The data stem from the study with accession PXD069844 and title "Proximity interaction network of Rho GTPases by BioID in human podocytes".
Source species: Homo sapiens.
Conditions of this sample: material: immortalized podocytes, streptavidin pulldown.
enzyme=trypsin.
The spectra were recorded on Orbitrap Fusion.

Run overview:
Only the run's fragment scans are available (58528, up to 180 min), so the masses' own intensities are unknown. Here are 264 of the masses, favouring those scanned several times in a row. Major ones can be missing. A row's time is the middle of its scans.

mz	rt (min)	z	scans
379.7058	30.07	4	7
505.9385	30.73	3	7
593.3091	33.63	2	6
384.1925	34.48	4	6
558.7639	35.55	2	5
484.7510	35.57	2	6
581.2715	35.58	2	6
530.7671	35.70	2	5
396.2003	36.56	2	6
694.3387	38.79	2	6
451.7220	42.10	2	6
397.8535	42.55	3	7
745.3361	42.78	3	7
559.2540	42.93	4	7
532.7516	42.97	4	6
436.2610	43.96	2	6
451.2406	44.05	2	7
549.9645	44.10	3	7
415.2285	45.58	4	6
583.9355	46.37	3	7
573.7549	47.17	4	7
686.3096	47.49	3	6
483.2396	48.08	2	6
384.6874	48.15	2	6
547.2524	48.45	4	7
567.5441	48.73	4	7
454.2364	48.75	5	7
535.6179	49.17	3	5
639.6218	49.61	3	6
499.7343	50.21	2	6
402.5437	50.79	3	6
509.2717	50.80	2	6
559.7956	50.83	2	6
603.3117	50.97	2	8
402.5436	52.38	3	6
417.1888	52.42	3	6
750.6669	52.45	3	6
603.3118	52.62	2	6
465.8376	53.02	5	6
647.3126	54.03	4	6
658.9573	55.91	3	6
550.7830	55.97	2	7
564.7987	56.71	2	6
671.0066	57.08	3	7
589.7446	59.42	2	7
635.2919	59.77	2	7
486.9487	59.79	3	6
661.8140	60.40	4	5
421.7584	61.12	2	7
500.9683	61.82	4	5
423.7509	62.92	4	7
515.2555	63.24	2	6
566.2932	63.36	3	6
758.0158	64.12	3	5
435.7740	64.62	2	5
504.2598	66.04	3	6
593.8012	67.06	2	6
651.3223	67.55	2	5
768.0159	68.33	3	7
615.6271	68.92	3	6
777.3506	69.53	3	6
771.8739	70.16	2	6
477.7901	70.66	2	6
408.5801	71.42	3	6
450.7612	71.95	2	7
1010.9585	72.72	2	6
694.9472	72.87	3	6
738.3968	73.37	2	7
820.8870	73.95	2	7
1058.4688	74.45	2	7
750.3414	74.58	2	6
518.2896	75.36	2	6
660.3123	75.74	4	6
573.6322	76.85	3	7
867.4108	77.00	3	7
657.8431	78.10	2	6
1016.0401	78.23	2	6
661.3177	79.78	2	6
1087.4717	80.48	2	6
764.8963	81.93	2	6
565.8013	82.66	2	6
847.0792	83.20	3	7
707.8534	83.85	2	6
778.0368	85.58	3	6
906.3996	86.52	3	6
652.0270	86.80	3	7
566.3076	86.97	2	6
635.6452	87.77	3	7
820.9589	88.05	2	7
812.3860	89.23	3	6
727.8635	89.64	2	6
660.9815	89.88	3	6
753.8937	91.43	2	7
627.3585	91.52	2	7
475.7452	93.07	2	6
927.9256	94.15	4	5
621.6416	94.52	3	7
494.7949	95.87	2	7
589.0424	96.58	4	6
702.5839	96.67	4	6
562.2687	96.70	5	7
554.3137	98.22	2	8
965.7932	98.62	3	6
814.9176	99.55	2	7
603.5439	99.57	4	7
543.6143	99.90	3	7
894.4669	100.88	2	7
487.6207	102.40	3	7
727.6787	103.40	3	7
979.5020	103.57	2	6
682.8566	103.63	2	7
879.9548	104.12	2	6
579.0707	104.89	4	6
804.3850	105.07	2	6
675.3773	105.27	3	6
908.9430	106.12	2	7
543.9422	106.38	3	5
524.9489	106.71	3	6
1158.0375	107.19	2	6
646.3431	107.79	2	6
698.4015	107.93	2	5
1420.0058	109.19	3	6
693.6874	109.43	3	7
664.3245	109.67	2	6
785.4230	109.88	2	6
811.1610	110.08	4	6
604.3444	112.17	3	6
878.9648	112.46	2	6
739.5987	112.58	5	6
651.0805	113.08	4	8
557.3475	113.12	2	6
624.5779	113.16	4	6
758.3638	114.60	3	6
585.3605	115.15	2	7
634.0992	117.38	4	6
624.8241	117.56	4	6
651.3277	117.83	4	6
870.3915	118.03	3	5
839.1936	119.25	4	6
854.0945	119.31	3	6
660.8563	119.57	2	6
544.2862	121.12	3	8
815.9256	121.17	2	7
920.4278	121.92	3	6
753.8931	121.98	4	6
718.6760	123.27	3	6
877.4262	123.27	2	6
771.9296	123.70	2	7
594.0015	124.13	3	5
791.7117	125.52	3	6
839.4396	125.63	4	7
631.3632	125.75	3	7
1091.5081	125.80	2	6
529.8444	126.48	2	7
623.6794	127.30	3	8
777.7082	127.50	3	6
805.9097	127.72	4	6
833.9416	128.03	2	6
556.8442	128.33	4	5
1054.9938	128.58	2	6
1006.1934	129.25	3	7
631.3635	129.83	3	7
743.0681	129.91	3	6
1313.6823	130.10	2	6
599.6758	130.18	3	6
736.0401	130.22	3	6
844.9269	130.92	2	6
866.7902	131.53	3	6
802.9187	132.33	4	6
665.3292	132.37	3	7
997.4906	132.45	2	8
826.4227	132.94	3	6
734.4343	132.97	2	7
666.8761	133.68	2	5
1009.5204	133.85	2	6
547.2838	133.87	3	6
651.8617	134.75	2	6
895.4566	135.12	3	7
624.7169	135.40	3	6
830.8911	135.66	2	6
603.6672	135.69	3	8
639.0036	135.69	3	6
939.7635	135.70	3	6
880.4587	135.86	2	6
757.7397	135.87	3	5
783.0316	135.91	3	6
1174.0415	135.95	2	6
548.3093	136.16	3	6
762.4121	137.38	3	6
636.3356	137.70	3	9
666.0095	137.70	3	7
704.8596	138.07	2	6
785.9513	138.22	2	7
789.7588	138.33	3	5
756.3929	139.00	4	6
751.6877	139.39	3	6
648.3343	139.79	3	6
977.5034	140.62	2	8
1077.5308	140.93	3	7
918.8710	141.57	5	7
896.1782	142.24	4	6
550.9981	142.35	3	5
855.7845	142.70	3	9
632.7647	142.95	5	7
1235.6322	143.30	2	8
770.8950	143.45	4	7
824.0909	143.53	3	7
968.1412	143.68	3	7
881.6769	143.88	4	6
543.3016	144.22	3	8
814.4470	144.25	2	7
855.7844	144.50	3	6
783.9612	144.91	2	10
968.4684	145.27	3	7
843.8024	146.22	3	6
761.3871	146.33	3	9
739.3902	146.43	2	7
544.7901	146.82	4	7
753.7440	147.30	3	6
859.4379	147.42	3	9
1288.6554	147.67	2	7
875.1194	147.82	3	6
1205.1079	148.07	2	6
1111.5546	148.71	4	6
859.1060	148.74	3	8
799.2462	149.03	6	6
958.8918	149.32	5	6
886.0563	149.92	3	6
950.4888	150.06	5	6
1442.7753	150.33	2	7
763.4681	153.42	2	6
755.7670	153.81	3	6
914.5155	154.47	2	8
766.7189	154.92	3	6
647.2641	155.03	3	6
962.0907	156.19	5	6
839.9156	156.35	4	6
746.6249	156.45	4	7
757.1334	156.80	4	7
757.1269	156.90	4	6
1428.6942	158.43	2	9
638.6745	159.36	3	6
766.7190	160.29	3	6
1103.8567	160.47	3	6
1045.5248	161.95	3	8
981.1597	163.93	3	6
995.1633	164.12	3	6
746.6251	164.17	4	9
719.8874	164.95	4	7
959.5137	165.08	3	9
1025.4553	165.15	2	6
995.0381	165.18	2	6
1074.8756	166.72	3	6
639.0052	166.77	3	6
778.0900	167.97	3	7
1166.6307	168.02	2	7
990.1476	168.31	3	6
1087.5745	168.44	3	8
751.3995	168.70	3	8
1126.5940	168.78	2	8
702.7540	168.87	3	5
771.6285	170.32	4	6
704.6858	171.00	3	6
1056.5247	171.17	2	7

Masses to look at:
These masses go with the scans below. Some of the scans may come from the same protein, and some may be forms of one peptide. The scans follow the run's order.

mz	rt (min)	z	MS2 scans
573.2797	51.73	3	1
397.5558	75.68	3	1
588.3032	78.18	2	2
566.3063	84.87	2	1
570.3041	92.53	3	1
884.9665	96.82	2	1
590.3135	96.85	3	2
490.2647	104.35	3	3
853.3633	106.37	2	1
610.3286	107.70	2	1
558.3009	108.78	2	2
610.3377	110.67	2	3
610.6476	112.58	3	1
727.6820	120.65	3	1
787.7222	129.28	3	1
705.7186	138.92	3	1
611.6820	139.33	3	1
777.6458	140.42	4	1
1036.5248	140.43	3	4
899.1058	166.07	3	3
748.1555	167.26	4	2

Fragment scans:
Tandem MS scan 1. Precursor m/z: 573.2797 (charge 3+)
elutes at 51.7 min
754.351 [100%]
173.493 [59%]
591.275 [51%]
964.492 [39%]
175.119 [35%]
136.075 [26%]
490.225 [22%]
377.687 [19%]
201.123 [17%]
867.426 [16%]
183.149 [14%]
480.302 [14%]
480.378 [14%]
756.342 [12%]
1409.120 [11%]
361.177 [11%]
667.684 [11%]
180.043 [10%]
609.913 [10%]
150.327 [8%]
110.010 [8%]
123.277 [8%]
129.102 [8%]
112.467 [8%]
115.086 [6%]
Match: GGNRPNTGPLYTEADR
How sure: highly likely
Alternatives: -
Matched peaks: 136.075 is imm(Y) | 175.119 is y1 | 361.177 is y3 | 377.687 is b8²⁺ | 490.225 is y4 | 591.275 is y5 | 754.351 is b8 | 867.426 is y7 | 964.492 is b10

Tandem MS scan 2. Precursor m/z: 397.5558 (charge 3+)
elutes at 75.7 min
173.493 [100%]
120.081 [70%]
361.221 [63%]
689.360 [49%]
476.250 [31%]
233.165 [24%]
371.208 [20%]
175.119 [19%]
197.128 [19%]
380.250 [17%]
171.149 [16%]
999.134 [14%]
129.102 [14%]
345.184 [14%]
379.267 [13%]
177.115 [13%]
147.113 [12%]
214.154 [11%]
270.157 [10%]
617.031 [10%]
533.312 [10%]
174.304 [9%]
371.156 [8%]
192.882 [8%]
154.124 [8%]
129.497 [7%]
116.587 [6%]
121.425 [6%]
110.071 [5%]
Match: QIFLGGVDK[+58.0055]R
How sure: about even
Alternatives: -
Matched peaks: 120.081 is imm(F) | 175.119 is y1 | 214.154 is a2 | 345.184 is y6²⁺ | 361.221 is y2 | 371.208 is b3-H2O | 476.250 is y3 | 689.360 is y6

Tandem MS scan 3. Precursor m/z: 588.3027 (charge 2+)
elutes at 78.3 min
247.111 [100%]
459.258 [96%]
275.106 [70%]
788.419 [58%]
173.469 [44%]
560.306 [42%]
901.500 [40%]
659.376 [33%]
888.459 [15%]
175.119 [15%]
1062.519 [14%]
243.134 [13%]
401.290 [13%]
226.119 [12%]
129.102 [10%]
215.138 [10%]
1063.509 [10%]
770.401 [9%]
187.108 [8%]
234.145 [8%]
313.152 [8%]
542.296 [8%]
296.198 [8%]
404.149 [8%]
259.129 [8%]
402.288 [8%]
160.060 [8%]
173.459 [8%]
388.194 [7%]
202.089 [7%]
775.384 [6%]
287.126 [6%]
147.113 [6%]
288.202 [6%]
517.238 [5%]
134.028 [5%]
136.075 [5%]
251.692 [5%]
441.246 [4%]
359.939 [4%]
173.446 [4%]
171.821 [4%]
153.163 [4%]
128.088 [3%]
Match: LC[+58.0055]IEVTPQSK
How sure: almost certain
Alternatives: -
Matched peaks: 129.102 is y1-H2O | 147.113 is y1 | 215.138 is internal IE-CO | 226.119 is internal PQ | 234.145 is y2 | 243.134 is internal IE | 247.111 is a2 | 275.106 is b2 | 313.152 is internal PQS | 388.194 is b3 | 404.149 is internal C[+58.0055]IE | 441.246 is y4-H2O | 459.258 is y4 | 517.238 is b4 | 542.296 is y5-H2O | 560.306 is y5 | 659.376 is y6 | 770.401 is y7-H2O | 788.419 is y7 | 901.500 is y8 | 1062.519 is y9

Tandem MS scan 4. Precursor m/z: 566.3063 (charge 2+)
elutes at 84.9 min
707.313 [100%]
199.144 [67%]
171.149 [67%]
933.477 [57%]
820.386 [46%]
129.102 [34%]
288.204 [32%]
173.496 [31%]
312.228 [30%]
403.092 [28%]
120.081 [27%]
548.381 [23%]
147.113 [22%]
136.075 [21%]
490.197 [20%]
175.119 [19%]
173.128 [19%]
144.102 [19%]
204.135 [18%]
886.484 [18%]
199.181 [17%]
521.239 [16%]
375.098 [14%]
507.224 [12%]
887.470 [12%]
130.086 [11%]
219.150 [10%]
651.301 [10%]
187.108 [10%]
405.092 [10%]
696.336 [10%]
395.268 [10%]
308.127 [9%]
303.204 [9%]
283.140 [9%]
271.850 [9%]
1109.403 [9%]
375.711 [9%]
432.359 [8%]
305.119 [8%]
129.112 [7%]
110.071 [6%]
Match: VVLLGEGC[+58.0055]VGK
How sure: almost certain
Alternatives: -
Matched peaks: 129.102 is y1-H2O | 130.086 is y1-NH3 | 147.113 is y1 | 171.149 is a2 | 187.108 is y2-NH3 | 199.144 is b2 | 204.135 is y2 | 303.204 is y3 | 312.228 is b3 | 521.239 is y5 | 707.313 is y7 | 820.386 is y8 | 933.477 is y9

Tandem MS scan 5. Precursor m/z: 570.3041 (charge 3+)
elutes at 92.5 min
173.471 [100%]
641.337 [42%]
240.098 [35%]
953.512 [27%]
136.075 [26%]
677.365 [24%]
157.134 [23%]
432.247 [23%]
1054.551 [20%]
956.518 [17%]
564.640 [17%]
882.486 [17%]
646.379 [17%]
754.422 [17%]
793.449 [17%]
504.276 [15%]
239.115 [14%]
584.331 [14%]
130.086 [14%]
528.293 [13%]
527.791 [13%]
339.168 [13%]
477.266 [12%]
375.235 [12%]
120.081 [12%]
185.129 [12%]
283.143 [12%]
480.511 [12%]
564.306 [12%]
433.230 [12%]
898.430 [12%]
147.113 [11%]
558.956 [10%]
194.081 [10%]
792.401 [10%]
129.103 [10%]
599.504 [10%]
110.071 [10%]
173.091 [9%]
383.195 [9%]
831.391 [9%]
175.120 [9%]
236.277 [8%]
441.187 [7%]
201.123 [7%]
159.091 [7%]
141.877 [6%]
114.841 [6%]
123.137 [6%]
Match: QQVADLTAQLHELSR
How sure: almost certain
Alternatives: -
Matched peaks: 110.071 is imm(H) | 175.120 is y1 | 201.123 is internal LS | 239.115 is b2-H2O | 240.098 is b2-NH3 | 339.168 is b3-NH3 | 375.235 is y3 | 433.230 is y7-NH3²⁺ | 477.266 is y8²⁺ | 504.276 is y4 | 527.791 is y9²⁺ | 528.293 is y9²⁺ 13C | 564.306 is precursor-H2O³⁺ | 564.640 is precursor-NH3³⁺ | 584.331 is y10²⁺ | 641.337 is y5 | 677.365 is y12²⁺ | 754.422 is y6 | 882.486 is y7 | 953.512 is y8 | 1054.551 is y9

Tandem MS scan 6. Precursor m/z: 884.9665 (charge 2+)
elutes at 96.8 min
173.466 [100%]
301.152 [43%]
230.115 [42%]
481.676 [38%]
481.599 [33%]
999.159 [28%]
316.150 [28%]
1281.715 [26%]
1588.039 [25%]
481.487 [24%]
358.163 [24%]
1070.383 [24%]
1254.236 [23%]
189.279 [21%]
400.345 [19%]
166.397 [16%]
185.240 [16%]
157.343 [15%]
Match: TQAIVC[+58.0055]QQLDLTHLK
How sure: about even
Alternatives: -
Matched peaks: 230.115 is b2 | 301.152 is b3

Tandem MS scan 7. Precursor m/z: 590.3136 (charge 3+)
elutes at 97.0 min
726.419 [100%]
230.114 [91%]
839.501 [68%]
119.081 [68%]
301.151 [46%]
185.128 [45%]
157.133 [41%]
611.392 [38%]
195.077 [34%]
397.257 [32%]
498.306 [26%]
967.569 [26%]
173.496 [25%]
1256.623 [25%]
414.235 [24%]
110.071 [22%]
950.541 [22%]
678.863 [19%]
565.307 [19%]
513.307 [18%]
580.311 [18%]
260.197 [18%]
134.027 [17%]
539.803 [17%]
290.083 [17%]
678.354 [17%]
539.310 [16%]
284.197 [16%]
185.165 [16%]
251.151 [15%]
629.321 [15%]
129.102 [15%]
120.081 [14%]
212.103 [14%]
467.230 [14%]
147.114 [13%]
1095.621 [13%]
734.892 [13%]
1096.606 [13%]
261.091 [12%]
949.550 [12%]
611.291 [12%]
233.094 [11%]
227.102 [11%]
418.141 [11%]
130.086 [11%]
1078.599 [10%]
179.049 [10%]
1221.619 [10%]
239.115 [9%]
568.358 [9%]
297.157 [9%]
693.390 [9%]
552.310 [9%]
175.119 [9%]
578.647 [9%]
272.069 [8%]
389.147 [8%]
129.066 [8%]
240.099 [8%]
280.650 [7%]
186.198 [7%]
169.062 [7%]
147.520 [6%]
Match: TQAIVC[+58.0055]QQLDLTHLK
How sure: almost certain
Alternatives: -
Matched peaks: 110.071 is imm(H) | 129.102 is y1-H2O | 130.086 is y1-NH3 | 147.114 is y1 | 157.133 is internal AI-CO | 185.128 is internal AI | 212.103 is b2-H2O | 230.114 is b2 | 233.094 is internal VC[+58.0055]-CO | 239.115 is internal TH | 251.151 is internal HL | 260.197 is y2 | 261.091 is internal VC[+58.0055] | 284.197 is internal AIV | 290.083 is internal C[+58.0055]Q | 301.151 is b3 | 397.257 is y3 | 414.235 is b4 | 418.141 is internal C[+58.0055]QQ | 467.230 is internal DLTH | 498.306 is y4 | 513.307 is b5 | 539.310 is y9-H2O²⁺ | 539.803 is y9-NH3²⁺ | 611.392 is y5 | 678.354 is y11²⁺ | 726.419 is y6 | 734.892 is y12²⁺ | 839.501 is y7 | 949.550 is y8-H2O | 950.541 is y8-NH3 | 967.569 is y8 | 1078.599 is y9-NH3 | 1095.621 is y9 | 1256.623 is y10

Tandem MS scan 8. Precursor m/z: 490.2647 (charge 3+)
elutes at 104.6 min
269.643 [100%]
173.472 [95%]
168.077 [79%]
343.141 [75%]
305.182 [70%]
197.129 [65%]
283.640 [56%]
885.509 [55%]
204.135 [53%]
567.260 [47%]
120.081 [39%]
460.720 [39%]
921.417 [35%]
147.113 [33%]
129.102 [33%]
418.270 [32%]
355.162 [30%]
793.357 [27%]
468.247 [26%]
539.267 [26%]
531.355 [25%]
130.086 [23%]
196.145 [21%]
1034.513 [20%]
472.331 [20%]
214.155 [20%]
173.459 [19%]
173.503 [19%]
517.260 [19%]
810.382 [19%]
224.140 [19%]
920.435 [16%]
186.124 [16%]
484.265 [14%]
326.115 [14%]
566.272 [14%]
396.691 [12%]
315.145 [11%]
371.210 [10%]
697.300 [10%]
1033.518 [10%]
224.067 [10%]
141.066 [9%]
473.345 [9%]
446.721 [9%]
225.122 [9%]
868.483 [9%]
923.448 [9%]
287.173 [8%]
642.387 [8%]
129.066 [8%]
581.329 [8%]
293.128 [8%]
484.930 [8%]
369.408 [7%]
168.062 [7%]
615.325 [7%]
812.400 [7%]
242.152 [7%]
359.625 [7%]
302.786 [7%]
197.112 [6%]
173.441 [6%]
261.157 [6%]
Match: no peptide assigned

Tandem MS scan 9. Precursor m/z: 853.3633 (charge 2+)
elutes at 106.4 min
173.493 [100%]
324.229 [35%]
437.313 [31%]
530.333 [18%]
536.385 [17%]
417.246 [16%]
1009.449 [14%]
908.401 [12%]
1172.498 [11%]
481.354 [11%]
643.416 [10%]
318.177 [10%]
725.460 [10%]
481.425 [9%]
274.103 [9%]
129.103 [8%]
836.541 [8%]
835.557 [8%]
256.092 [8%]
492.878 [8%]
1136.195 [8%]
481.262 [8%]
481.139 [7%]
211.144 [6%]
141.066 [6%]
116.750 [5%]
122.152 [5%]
Match: GTDIM[+15.9949]YTGTLDC[+58.0055]WR
How sure: highly likely
Alternatives: -
Matched peaks: 141.066 is b2-H2O | 256.092 is b3-H2O | 274.103 is b3 | 908.401 is y7 | 1009.449 is y8 | 1172.498 is y9

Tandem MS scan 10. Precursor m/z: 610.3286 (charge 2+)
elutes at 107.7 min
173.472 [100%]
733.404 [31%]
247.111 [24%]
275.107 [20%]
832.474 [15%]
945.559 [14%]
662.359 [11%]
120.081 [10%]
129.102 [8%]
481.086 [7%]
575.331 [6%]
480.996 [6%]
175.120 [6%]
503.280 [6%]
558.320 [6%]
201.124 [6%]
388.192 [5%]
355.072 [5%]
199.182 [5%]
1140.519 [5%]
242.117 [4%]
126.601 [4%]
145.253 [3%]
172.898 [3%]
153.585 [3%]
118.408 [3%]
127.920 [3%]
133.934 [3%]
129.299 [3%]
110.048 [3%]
Match: C[+58.0055]ILVASPGFVR
How sure: almost certain
Alternatives: -
Matched peaks: 120.081 is imm(F) | 175.120 is y1 | 242.117 is internal SPG | 247.111 is a2 | 275.107 is b2 | 388.192 is b3 | 575.331 is y5 | 662.359 is y6 | 733.404 is y7 | 832.474 is y8 | 945.559 is y9

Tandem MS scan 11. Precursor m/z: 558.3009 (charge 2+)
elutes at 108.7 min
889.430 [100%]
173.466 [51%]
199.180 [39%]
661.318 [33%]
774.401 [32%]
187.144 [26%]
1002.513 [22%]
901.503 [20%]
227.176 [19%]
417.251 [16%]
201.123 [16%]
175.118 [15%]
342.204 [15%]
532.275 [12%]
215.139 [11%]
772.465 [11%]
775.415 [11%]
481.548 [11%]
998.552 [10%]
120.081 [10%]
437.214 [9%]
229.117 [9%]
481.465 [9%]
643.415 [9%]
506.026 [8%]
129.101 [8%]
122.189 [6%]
Match: ILDLEDLER
How sure: almost certain
Alternatives: -
Matched peaks: 175.118 is y1 | 199.180 is a2 | 201.123 is internal LD-CO | 227.176 is b2 | 229.117 is internal LD | 342.204 is b3 | 417.251 is y3 | 532.275 is y4 | 661.318 is y5 | 774.401 is y6 | 889.430 is y7 | 1002.513 is y8

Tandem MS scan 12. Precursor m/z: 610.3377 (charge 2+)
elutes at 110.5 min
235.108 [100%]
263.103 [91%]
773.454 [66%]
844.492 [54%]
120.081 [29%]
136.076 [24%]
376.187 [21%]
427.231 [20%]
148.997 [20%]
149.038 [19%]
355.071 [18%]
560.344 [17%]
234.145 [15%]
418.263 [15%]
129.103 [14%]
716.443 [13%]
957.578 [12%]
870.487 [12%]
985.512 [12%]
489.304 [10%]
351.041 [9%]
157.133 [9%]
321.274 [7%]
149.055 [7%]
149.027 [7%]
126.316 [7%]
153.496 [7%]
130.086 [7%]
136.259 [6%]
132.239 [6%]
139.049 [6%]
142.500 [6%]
Match: DFLAGGVAAAISK
How sure: almost certain
Alternatives: -
Matched peaks: 120.081 is imm(F) | 129.103 is y1-H2O | 130.086 is y1-NH3 | 234.145 is y2 | 235.108 is a2 | 263.103 is b2 | 376.187 is b3 | 418.263 is y4 | 489.304 is y5 | 560.344 is y6 | 716.443 is y8 | 773.454 is y9 | 844.492 is y10 | 957.578 is y11

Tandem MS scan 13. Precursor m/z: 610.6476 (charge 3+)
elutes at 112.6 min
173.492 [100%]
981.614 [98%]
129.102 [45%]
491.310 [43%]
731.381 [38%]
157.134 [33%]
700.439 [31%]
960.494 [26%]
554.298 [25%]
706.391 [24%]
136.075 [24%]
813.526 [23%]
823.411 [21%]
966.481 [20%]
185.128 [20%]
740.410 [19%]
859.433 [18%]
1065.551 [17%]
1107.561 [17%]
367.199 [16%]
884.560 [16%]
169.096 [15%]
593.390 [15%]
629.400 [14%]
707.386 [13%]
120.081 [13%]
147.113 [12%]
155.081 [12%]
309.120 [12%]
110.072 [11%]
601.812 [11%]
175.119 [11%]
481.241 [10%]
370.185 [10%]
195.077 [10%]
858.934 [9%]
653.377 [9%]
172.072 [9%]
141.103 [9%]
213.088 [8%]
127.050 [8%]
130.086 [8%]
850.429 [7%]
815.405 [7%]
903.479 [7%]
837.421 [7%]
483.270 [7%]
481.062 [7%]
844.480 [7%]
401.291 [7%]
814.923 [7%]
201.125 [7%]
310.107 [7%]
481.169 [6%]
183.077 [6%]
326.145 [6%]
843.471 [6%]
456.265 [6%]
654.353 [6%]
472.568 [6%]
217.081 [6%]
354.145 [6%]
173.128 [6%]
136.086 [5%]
Match: LASELNHVQ[+0.9840]EVLEGYK
How sure: highly likely
Alternatives: -
Matched peaks: 110.072 is imm(H) | 129.102 is y1-H2O | 130.086 is y1-NH3 | 136.075 is imm(Y) | 147.113 is y1 | 157.134 is a2 | 185.128 is b2 | 367.199 is y3 | 601.812 is y10²⁺ | 823.411 is y14²⁺ | 837.421 is y7 | 850.429 is y15-NH3²⁺ | 858.934 is y15²⁺ | 859.433 is y15²⁺ 13C | 966.481 is y8 | 1065.551 is y9

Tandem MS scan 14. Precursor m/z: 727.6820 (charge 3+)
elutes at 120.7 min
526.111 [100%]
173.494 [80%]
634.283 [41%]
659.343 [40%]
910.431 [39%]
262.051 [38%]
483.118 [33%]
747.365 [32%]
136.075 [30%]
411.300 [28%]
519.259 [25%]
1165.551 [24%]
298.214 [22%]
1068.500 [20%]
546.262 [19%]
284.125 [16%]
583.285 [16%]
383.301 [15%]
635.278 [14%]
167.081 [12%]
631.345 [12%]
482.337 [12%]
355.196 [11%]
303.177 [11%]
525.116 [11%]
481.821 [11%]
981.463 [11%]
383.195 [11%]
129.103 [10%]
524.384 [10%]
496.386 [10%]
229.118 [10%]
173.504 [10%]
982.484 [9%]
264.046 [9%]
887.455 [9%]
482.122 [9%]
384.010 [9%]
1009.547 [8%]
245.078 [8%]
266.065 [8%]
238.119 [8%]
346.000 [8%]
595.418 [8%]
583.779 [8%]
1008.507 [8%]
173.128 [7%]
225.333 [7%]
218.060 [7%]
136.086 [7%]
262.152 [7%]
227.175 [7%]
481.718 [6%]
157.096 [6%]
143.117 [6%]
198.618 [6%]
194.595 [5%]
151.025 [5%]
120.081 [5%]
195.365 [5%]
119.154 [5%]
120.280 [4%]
Match: PADVYLIDEPSAYLDSEQR
How sure: almost certain
Alternatives: -
Matched peaks: 136.075 is imm(Y) | 284.125 is b3 | 303.177 is y2 | 355.196 is a4 | 383.195 is b4 | 519.259 is y4 | 546.262 is b5 | 583.285 is y10²⁺ | 631.345 is a6 | 634.283 is y5 | 659.343 is b6 | 747.365 is y6 | 887.455 is b8 | 910.431 is y7 | 981.463 is y8 | 1068.500 is y9 | 1165.551 is y10

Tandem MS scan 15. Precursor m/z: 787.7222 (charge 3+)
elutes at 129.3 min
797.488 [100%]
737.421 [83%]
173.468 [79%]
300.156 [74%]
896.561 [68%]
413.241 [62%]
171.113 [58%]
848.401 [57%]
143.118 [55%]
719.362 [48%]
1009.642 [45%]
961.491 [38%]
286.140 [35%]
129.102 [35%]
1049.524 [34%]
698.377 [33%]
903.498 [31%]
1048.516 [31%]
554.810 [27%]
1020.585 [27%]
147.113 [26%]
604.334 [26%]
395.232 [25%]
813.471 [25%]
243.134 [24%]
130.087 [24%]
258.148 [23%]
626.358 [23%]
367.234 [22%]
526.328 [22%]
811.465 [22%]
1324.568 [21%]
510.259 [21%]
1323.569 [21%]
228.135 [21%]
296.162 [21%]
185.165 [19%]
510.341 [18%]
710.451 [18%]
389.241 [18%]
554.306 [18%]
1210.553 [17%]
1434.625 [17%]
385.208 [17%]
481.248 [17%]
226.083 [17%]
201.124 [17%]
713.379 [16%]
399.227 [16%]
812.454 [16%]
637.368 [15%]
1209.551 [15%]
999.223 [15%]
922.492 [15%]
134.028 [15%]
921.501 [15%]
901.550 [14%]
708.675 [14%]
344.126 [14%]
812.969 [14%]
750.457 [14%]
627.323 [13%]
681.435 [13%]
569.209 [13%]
Match: AVELLGDIVQNC[+58.0055]SLEDSQIEK
How sure: almost certain
Alternatives: -
Matched peaks: 129.102 is y1-H2O | 130.087 is y1-NH3 | 143.118 is a2 | 147.113 is y1 | 171.113 is b2 | 201.124 is internal SL | 228.135 is internal VQ | 243.134 is internal EL | 258.148 is y2-H2O | 286.140 is internal LGD | 300.156 is b3 | 385.208 is internal GDIV | 389.241 is y3 | 395.232 is b4-H2O | 399.227 is internal LLGD | 413.241 is b4 | 481.248 is y8²⁺ | 526.328 is b5 | 604.334 is y5 | 698.377 is b7 | 719.362 is y6 | 811.465 is b8 | 848.401 is y7 | 961.491 is y8 | 1020.585 is b10-H2O | 1048.516 is y9 | 1049.524 is y9 13C | 1209.551 is y10 | 1210.553 is y10 13C | 1323.569 is y11 | 1324.568 is y11 13C | 1434.625 is y12-NH3

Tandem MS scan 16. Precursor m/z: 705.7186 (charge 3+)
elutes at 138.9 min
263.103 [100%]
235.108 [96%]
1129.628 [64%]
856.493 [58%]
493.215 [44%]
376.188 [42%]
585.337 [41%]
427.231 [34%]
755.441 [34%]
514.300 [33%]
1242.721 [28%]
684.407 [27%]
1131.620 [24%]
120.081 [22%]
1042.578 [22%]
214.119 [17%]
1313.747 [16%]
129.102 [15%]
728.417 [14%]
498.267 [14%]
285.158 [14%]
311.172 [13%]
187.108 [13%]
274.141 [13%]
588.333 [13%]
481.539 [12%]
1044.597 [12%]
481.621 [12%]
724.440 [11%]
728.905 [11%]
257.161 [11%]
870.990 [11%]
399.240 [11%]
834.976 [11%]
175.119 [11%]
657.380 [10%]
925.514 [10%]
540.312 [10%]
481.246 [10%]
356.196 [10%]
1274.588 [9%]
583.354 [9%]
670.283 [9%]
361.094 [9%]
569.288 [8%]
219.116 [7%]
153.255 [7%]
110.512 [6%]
Relative to scan 12, this peptide measures about 895.47 Da heavier. Shared peaks include that scan's b2 and b3. Moved by the same mass: scan 12's y2 to 1129.628 (y10 here), y4 to 1313.747 (y12 here).
Match: DFLAGGVAAAISK[+58.0055]TAVAPIER
How sure: more likely than not
Alternatives: -
Matched peaks: 120.081 is imm(F) | 175.119 is y1 | 214.119 is internal GGV | 235.108 is a2 | 263.103 is b2 | 274.141 is internal SK[+58.0055] | 285.158 is internal AGGV | 376.188 is b3 | 399.240 is y3-H2O | 514.300 is y4 | 585.337 is y5 | 657.380 is y12²⁺ | 684.407 is y6 | 728.417 is y14²⁺ | 755.441 is y7 | 834.976 is y17²⁺ | 856.493 is y8 | 1129.628 is y10 | 1242.721 is y11 | 1313.747 is y12

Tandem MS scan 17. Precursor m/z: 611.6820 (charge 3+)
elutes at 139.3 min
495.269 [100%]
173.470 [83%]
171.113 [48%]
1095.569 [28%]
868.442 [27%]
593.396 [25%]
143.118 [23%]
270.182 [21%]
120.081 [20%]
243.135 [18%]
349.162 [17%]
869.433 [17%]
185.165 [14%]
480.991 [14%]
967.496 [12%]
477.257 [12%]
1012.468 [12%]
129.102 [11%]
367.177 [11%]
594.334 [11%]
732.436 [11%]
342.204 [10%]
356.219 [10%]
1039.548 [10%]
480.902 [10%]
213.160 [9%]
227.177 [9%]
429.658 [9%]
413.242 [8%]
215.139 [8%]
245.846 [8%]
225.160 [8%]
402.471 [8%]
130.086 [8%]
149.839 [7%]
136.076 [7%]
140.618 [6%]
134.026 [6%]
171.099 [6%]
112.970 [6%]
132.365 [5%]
Match: VAVLEILGAVC[+58.0055]LVPGGHK
How sure: highly likely
Alternatives: -
Matched peaks: 129.102 is y1-H2O | 130.086 is y1-NH3 | 143.118 is a2 | 171.099 is y3²⁺ | 171.113 is b2 | 185.165 is internal VL-CO | 213.160 is internal VL | 215.139 is internal LE-CO | 227.177 is internal IL | 243.135 is internal LE | 270.182 is b3 | 342.204 is internal VLE | 349.162 is internal PGGH | 356.219 is internal LEI | 413.242 is internal AVLE | 495.269 is y5 | 594.334 is y6 | 868.442 is y8 | 967.496 is y9 | 1095.569 is y11

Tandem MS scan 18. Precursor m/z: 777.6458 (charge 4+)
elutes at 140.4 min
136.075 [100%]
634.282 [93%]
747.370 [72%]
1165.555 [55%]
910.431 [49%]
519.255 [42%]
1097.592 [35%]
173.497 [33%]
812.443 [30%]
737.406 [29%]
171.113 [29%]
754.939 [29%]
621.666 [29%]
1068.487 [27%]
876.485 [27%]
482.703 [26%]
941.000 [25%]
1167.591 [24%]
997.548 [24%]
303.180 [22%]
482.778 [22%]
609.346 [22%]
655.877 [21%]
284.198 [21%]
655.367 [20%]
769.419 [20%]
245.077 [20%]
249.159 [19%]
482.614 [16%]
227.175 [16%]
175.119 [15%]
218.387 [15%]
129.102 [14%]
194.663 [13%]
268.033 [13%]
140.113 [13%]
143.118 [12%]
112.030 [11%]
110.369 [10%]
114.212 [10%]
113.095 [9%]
Compared with scan 14, this peptide measures about 926.53 Da heavier. The peaks in common include scan 14's y2, y4, y5, y6, y7 and y10.
Match: VALALC[+58.0055]LGKPADVYLIDEPSAYLDSEQR
How sure: highly likely
Alternatives: -
Matched peaks: 136.075 is imm(Y) | 143.118 is a2 | 171.113 is b2 | 175.119 is y1 | 227.175 is internal LI | 245.077 is internal DE | 284.198 is b3 | 303.180 is y2 | 519.255 is y4 | 634.282 is y5 | 655.367 is b13²⁺ | 747.370 is y6 | 910.431 is y7 | 1165.555 is y10

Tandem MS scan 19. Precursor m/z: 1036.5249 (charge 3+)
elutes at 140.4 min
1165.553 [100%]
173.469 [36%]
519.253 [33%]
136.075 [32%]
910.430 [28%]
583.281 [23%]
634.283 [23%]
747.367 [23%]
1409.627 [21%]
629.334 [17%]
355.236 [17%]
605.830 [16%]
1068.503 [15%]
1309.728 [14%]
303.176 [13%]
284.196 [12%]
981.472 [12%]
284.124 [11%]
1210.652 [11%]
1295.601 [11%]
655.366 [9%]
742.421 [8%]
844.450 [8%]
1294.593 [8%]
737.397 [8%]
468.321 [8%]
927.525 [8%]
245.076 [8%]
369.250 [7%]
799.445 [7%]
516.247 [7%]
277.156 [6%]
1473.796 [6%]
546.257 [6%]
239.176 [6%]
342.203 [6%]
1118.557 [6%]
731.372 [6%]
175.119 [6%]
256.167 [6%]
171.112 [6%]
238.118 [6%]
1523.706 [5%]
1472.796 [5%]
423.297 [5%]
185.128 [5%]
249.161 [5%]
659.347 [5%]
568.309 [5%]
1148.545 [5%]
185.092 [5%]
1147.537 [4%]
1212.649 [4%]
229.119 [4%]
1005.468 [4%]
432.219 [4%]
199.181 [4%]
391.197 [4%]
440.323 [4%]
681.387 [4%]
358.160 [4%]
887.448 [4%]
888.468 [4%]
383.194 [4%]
Same neutral mass as scan 18, at another charge and at about the same time. The peaks in common include that scan's b13²⁺, y1, y2, y4, y5, y6, y7 and y10.
Match: VALALC[+58.0055]LGKPADVYLIDEPSAYLDSEQR
How sure: almost certain
Alternatives: -
Matched peaks: 136.075 is imm(Y) | 171.112 is b2 | 175.119 is y1 | 185.092 is internal PS | 185.128 is internal AL | 229.119 is internal ID | 245.076 is internal DE | 249.161 is internal YL-CO | 256.167 is internal ALA | 277.156 is internal YL | 284.124 is internal PAD | 284.196 is b3 | 303.176 is y2 | 342.203 is internal LID | 355.236 is b4 | 358.160 is internal IDE | 369.250 is internal ALAL | 383.194 is internal PADV | 432.219 is y3 | 440.323 is a5 | 468.321 is b5 | 519.253 is y4 | 546.257 is internal PADVY | 583.281 is y10²⁺ | 605.830 is b12²⁺ | 629.334 is b6 | 634.283 is y5 | 655.366 is b13²⁺ | 659.347 is internal PADVYL | 742.421 is b7 | 747.367 is y6 | 799.445 is b8 | 910.430 is y7 | 927.525 is b9 | 981.472 is y8 | 1068.503 is y9 | 1147.537 is y10-H2O | 1148.545 is y10-H2O 13C | 1165.553 is y10 | 1210.652 is b12 | 1294.593 is y11 | 1295.601 is y11 13C | 1309.728 is b13 | 1409.627 is y12 | 1472.796 is b14 | 1473.796 is b14 13C

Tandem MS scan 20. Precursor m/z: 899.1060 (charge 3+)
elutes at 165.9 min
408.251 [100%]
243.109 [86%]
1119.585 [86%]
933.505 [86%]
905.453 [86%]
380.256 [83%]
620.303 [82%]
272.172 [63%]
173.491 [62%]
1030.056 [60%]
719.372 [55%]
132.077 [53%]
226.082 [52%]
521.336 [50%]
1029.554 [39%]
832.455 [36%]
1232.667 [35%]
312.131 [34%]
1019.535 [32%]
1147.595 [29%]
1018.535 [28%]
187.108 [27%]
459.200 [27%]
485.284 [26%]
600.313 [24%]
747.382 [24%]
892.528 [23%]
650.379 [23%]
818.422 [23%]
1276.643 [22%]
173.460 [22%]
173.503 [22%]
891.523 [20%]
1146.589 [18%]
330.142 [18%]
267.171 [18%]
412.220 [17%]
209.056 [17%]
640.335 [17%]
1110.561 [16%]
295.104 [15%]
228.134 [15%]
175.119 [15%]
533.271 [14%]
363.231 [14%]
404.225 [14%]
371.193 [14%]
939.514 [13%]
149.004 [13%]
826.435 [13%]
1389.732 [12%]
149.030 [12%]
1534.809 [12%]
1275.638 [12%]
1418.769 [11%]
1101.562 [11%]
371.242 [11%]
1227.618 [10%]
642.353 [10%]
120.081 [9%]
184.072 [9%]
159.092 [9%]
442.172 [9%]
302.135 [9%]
Match: NQSFC[+58.0055]PTVNLDK[+58.0055]LWTLVSEQTR
How sure: more likely than not
Alternatives: -
Matched peaks: 120.081 is imm(F) | 159.092 is imm(W) | 175.119 is y1 | 226.082 is b2-NH3 | 243.109 is b2 | 312.131 is b3-H2O | 330.142 is b3 | 404.225 is y3 | 412.220 is internal PTVN | 459.200 is b4-H2O | 533.271 is y4 | 620.303 is y5 | 640.335 is internal PTVNLD | 719.372 is y6 | 832.455 is y7 | 933.505 is y8 | 1029.554 is y17²⁺ | 1030.056 is y17²⁺ 13C | 1119.585 is y9 | 1232.667 is y10 | 1418.769 is y11

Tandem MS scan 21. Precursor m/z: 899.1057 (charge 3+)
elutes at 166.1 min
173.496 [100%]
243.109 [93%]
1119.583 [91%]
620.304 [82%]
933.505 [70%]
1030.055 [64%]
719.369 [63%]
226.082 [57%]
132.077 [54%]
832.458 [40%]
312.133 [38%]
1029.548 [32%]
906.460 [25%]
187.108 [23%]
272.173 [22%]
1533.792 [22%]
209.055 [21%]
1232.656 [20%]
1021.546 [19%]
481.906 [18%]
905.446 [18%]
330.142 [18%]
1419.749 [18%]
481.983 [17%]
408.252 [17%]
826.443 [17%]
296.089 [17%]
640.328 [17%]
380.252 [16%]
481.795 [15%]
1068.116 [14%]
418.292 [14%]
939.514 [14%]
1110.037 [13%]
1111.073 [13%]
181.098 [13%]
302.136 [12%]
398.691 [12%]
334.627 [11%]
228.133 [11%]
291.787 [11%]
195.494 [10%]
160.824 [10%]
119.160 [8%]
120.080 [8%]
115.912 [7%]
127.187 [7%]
Match: NQSFC[+58.0055]PTVNLDK[+58.0055]LWTLVSEQTR
How sure: more likely than not
Alternatives: -
Matched peaks: 120.080 is imm(F) | 187.108 is internal VS | 226.082 is b2-NH3 | 228.133 is internal NL | 243.109 is b2 | 302.136 is y5-NH3²⁺ | 312.133 is b3-H2O | 330.142 is b3 | 620.304 is y5 | 640.328 is internal PTVNLD | 719.369 is y6 | 832.458 is y7 | 933.505 is y8 | 1029.548 is y17²⁺ | 1030.055 is y17²⁺ 13C | 1110.037 is y18²⁺ | 1119.583 is y9 | 1232.656 is y10 | 1533.792 is y12

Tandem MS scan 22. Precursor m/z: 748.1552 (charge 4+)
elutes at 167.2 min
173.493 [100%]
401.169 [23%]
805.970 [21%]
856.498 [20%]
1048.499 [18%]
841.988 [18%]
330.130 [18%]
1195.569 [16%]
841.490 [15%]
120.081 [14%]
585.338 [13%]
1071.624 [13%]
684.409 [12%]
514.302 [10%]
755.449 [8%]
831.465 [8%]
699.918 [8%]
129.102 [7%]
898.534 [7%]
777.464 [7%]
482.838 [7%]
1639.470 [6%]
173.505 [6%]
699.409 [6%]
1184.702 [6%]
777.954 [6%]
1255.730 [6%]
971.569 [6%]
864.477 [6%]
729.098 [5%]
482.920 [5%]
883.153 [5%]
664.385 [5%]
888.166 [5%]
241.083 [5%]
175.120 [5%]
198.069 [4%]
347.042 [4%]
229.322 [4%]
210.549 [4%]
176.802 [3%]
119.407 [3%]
Match: [+42.0106]-TDAAVSFAKDFLAGGVAAAISKTAVAPIER
How sure: almost certain
Alternatives: -
Matched peaks: 120.081 is imm(F) | 175.120 is y1 | 241.083 is b2-H2O | 330.130 is b3 | 401.169 is b4 | 514.302 is y4 | 585.338 is y5 | 684.409 is y6 | 699.409 is y14²⁺ | 729.098 is y22³⁺ | 755.449 is y7 | 777.464 is y16²⁺ | 805.970 is y17²⁺ | 841.490 is y18²⁺ | 841.988 is y18²⁺ 13C | 856.498 is y8 | 971.569 is y20²⁺ | 1048.499 is b10 | 1071.624 is y10 | 1184.702 is y11 | 1195.569 is b11 | 1255.730 is y12

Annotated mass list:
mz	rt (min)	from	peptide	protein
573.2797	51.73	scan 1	GGNRPNTGPLYTEADR	PLEKHA5
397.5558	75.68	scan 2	QIFLGGVDK[+58.0055]R (only a guess)	SLC25A5, if the peptide is right
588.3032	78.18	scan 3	LC[+58.0055]IEVTPQSK	ABCE1
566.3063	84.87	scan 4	VVLLGEGC[+58.0055]VGK	RAB21
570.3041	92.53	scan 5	QQVADLTAQLHELSR	DAAM1
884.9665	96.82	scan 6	TQAIVC[+58.0055]QQLDLTHLK (uncertain)	ABCE1, if the peptide is right
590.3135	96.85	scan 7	TQAIVC[+58.0055]QQLDLTHLK	ABCE1
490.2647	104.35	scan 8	not assigned	-
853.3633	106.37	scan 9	GTDIM[+15.9949]YTGTLDC[+58.0055]WR	SLC25A5
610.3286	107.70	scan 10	C[+58.0055]ILVASPGFVR	PELO
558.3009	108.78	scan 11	ILDLEDLER	DAAM1
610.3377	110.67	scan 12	DFLAGGVAAAISK	SLC25A5
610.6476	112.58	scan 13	LASELNHVQ[+0.9840]EVLEGYK	KRT83 (or a close relative), a contaminant
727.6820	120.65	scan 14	PADVYLIDEPSAYLDSEQR	ABCE1
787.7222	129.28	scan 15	AVELLGDIVQNC[+58.0055]SLEDSQIEK	UQCRC1
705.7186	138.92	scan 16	DFLAGGVAAAISK[+58.0055]TAVAPIER (uncertain)	SLC25A5, if the peptide is right
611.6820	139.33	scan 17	VAVLEILGAVC[+58.0055]LVPGGHK	DAAM1 (or a close relative)
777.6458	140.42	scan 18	VALALC[+58.0055]LGKPADVYLIDEPSAYLDSEQR	ABCE1
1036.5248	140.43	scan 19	VALALC[+58.0055]LGKPADVYLIDEPSAYLDSEQR	ABCE1
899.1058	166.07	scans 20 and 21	NQSFC[+58.0055]PTVNLDK[+58.0055]LWTLVSEQTR (uncertain)	RPL27A, if the peptide is right
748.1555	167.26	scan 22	[+42.0106]-TDAAVSFAKDFLAGGVAAAISKTAVAPIER	SLC25A5

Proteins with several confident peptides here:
- Scans 3, 7, 14, 18 and 19: 4 peptides of ATP-binding cassette sub-family E member 1 (ABCE1, P61221). These scans cover residues 37-46, 196-210 and 470-497 of its 599 residues. Scan 6 may belong here too.
- Scans 5, 11 and 17: 3 peptides of Disheveled-associated activator of morphogenesis 1 (DAAM1, Q9Y4D1). These scans cover residues 221-238, 506-520 and 639-647 of its 1078 residues. 1 of the peptides could also come from a close relative.
- Scans 9, 12 and 22: 3 peptides of ADP/ATP translocase 2 (SLC25A5, P05141). These scans cover residues 2-31 and 246-259 of its 298 residues. Scans 2 and 16 may belong here too.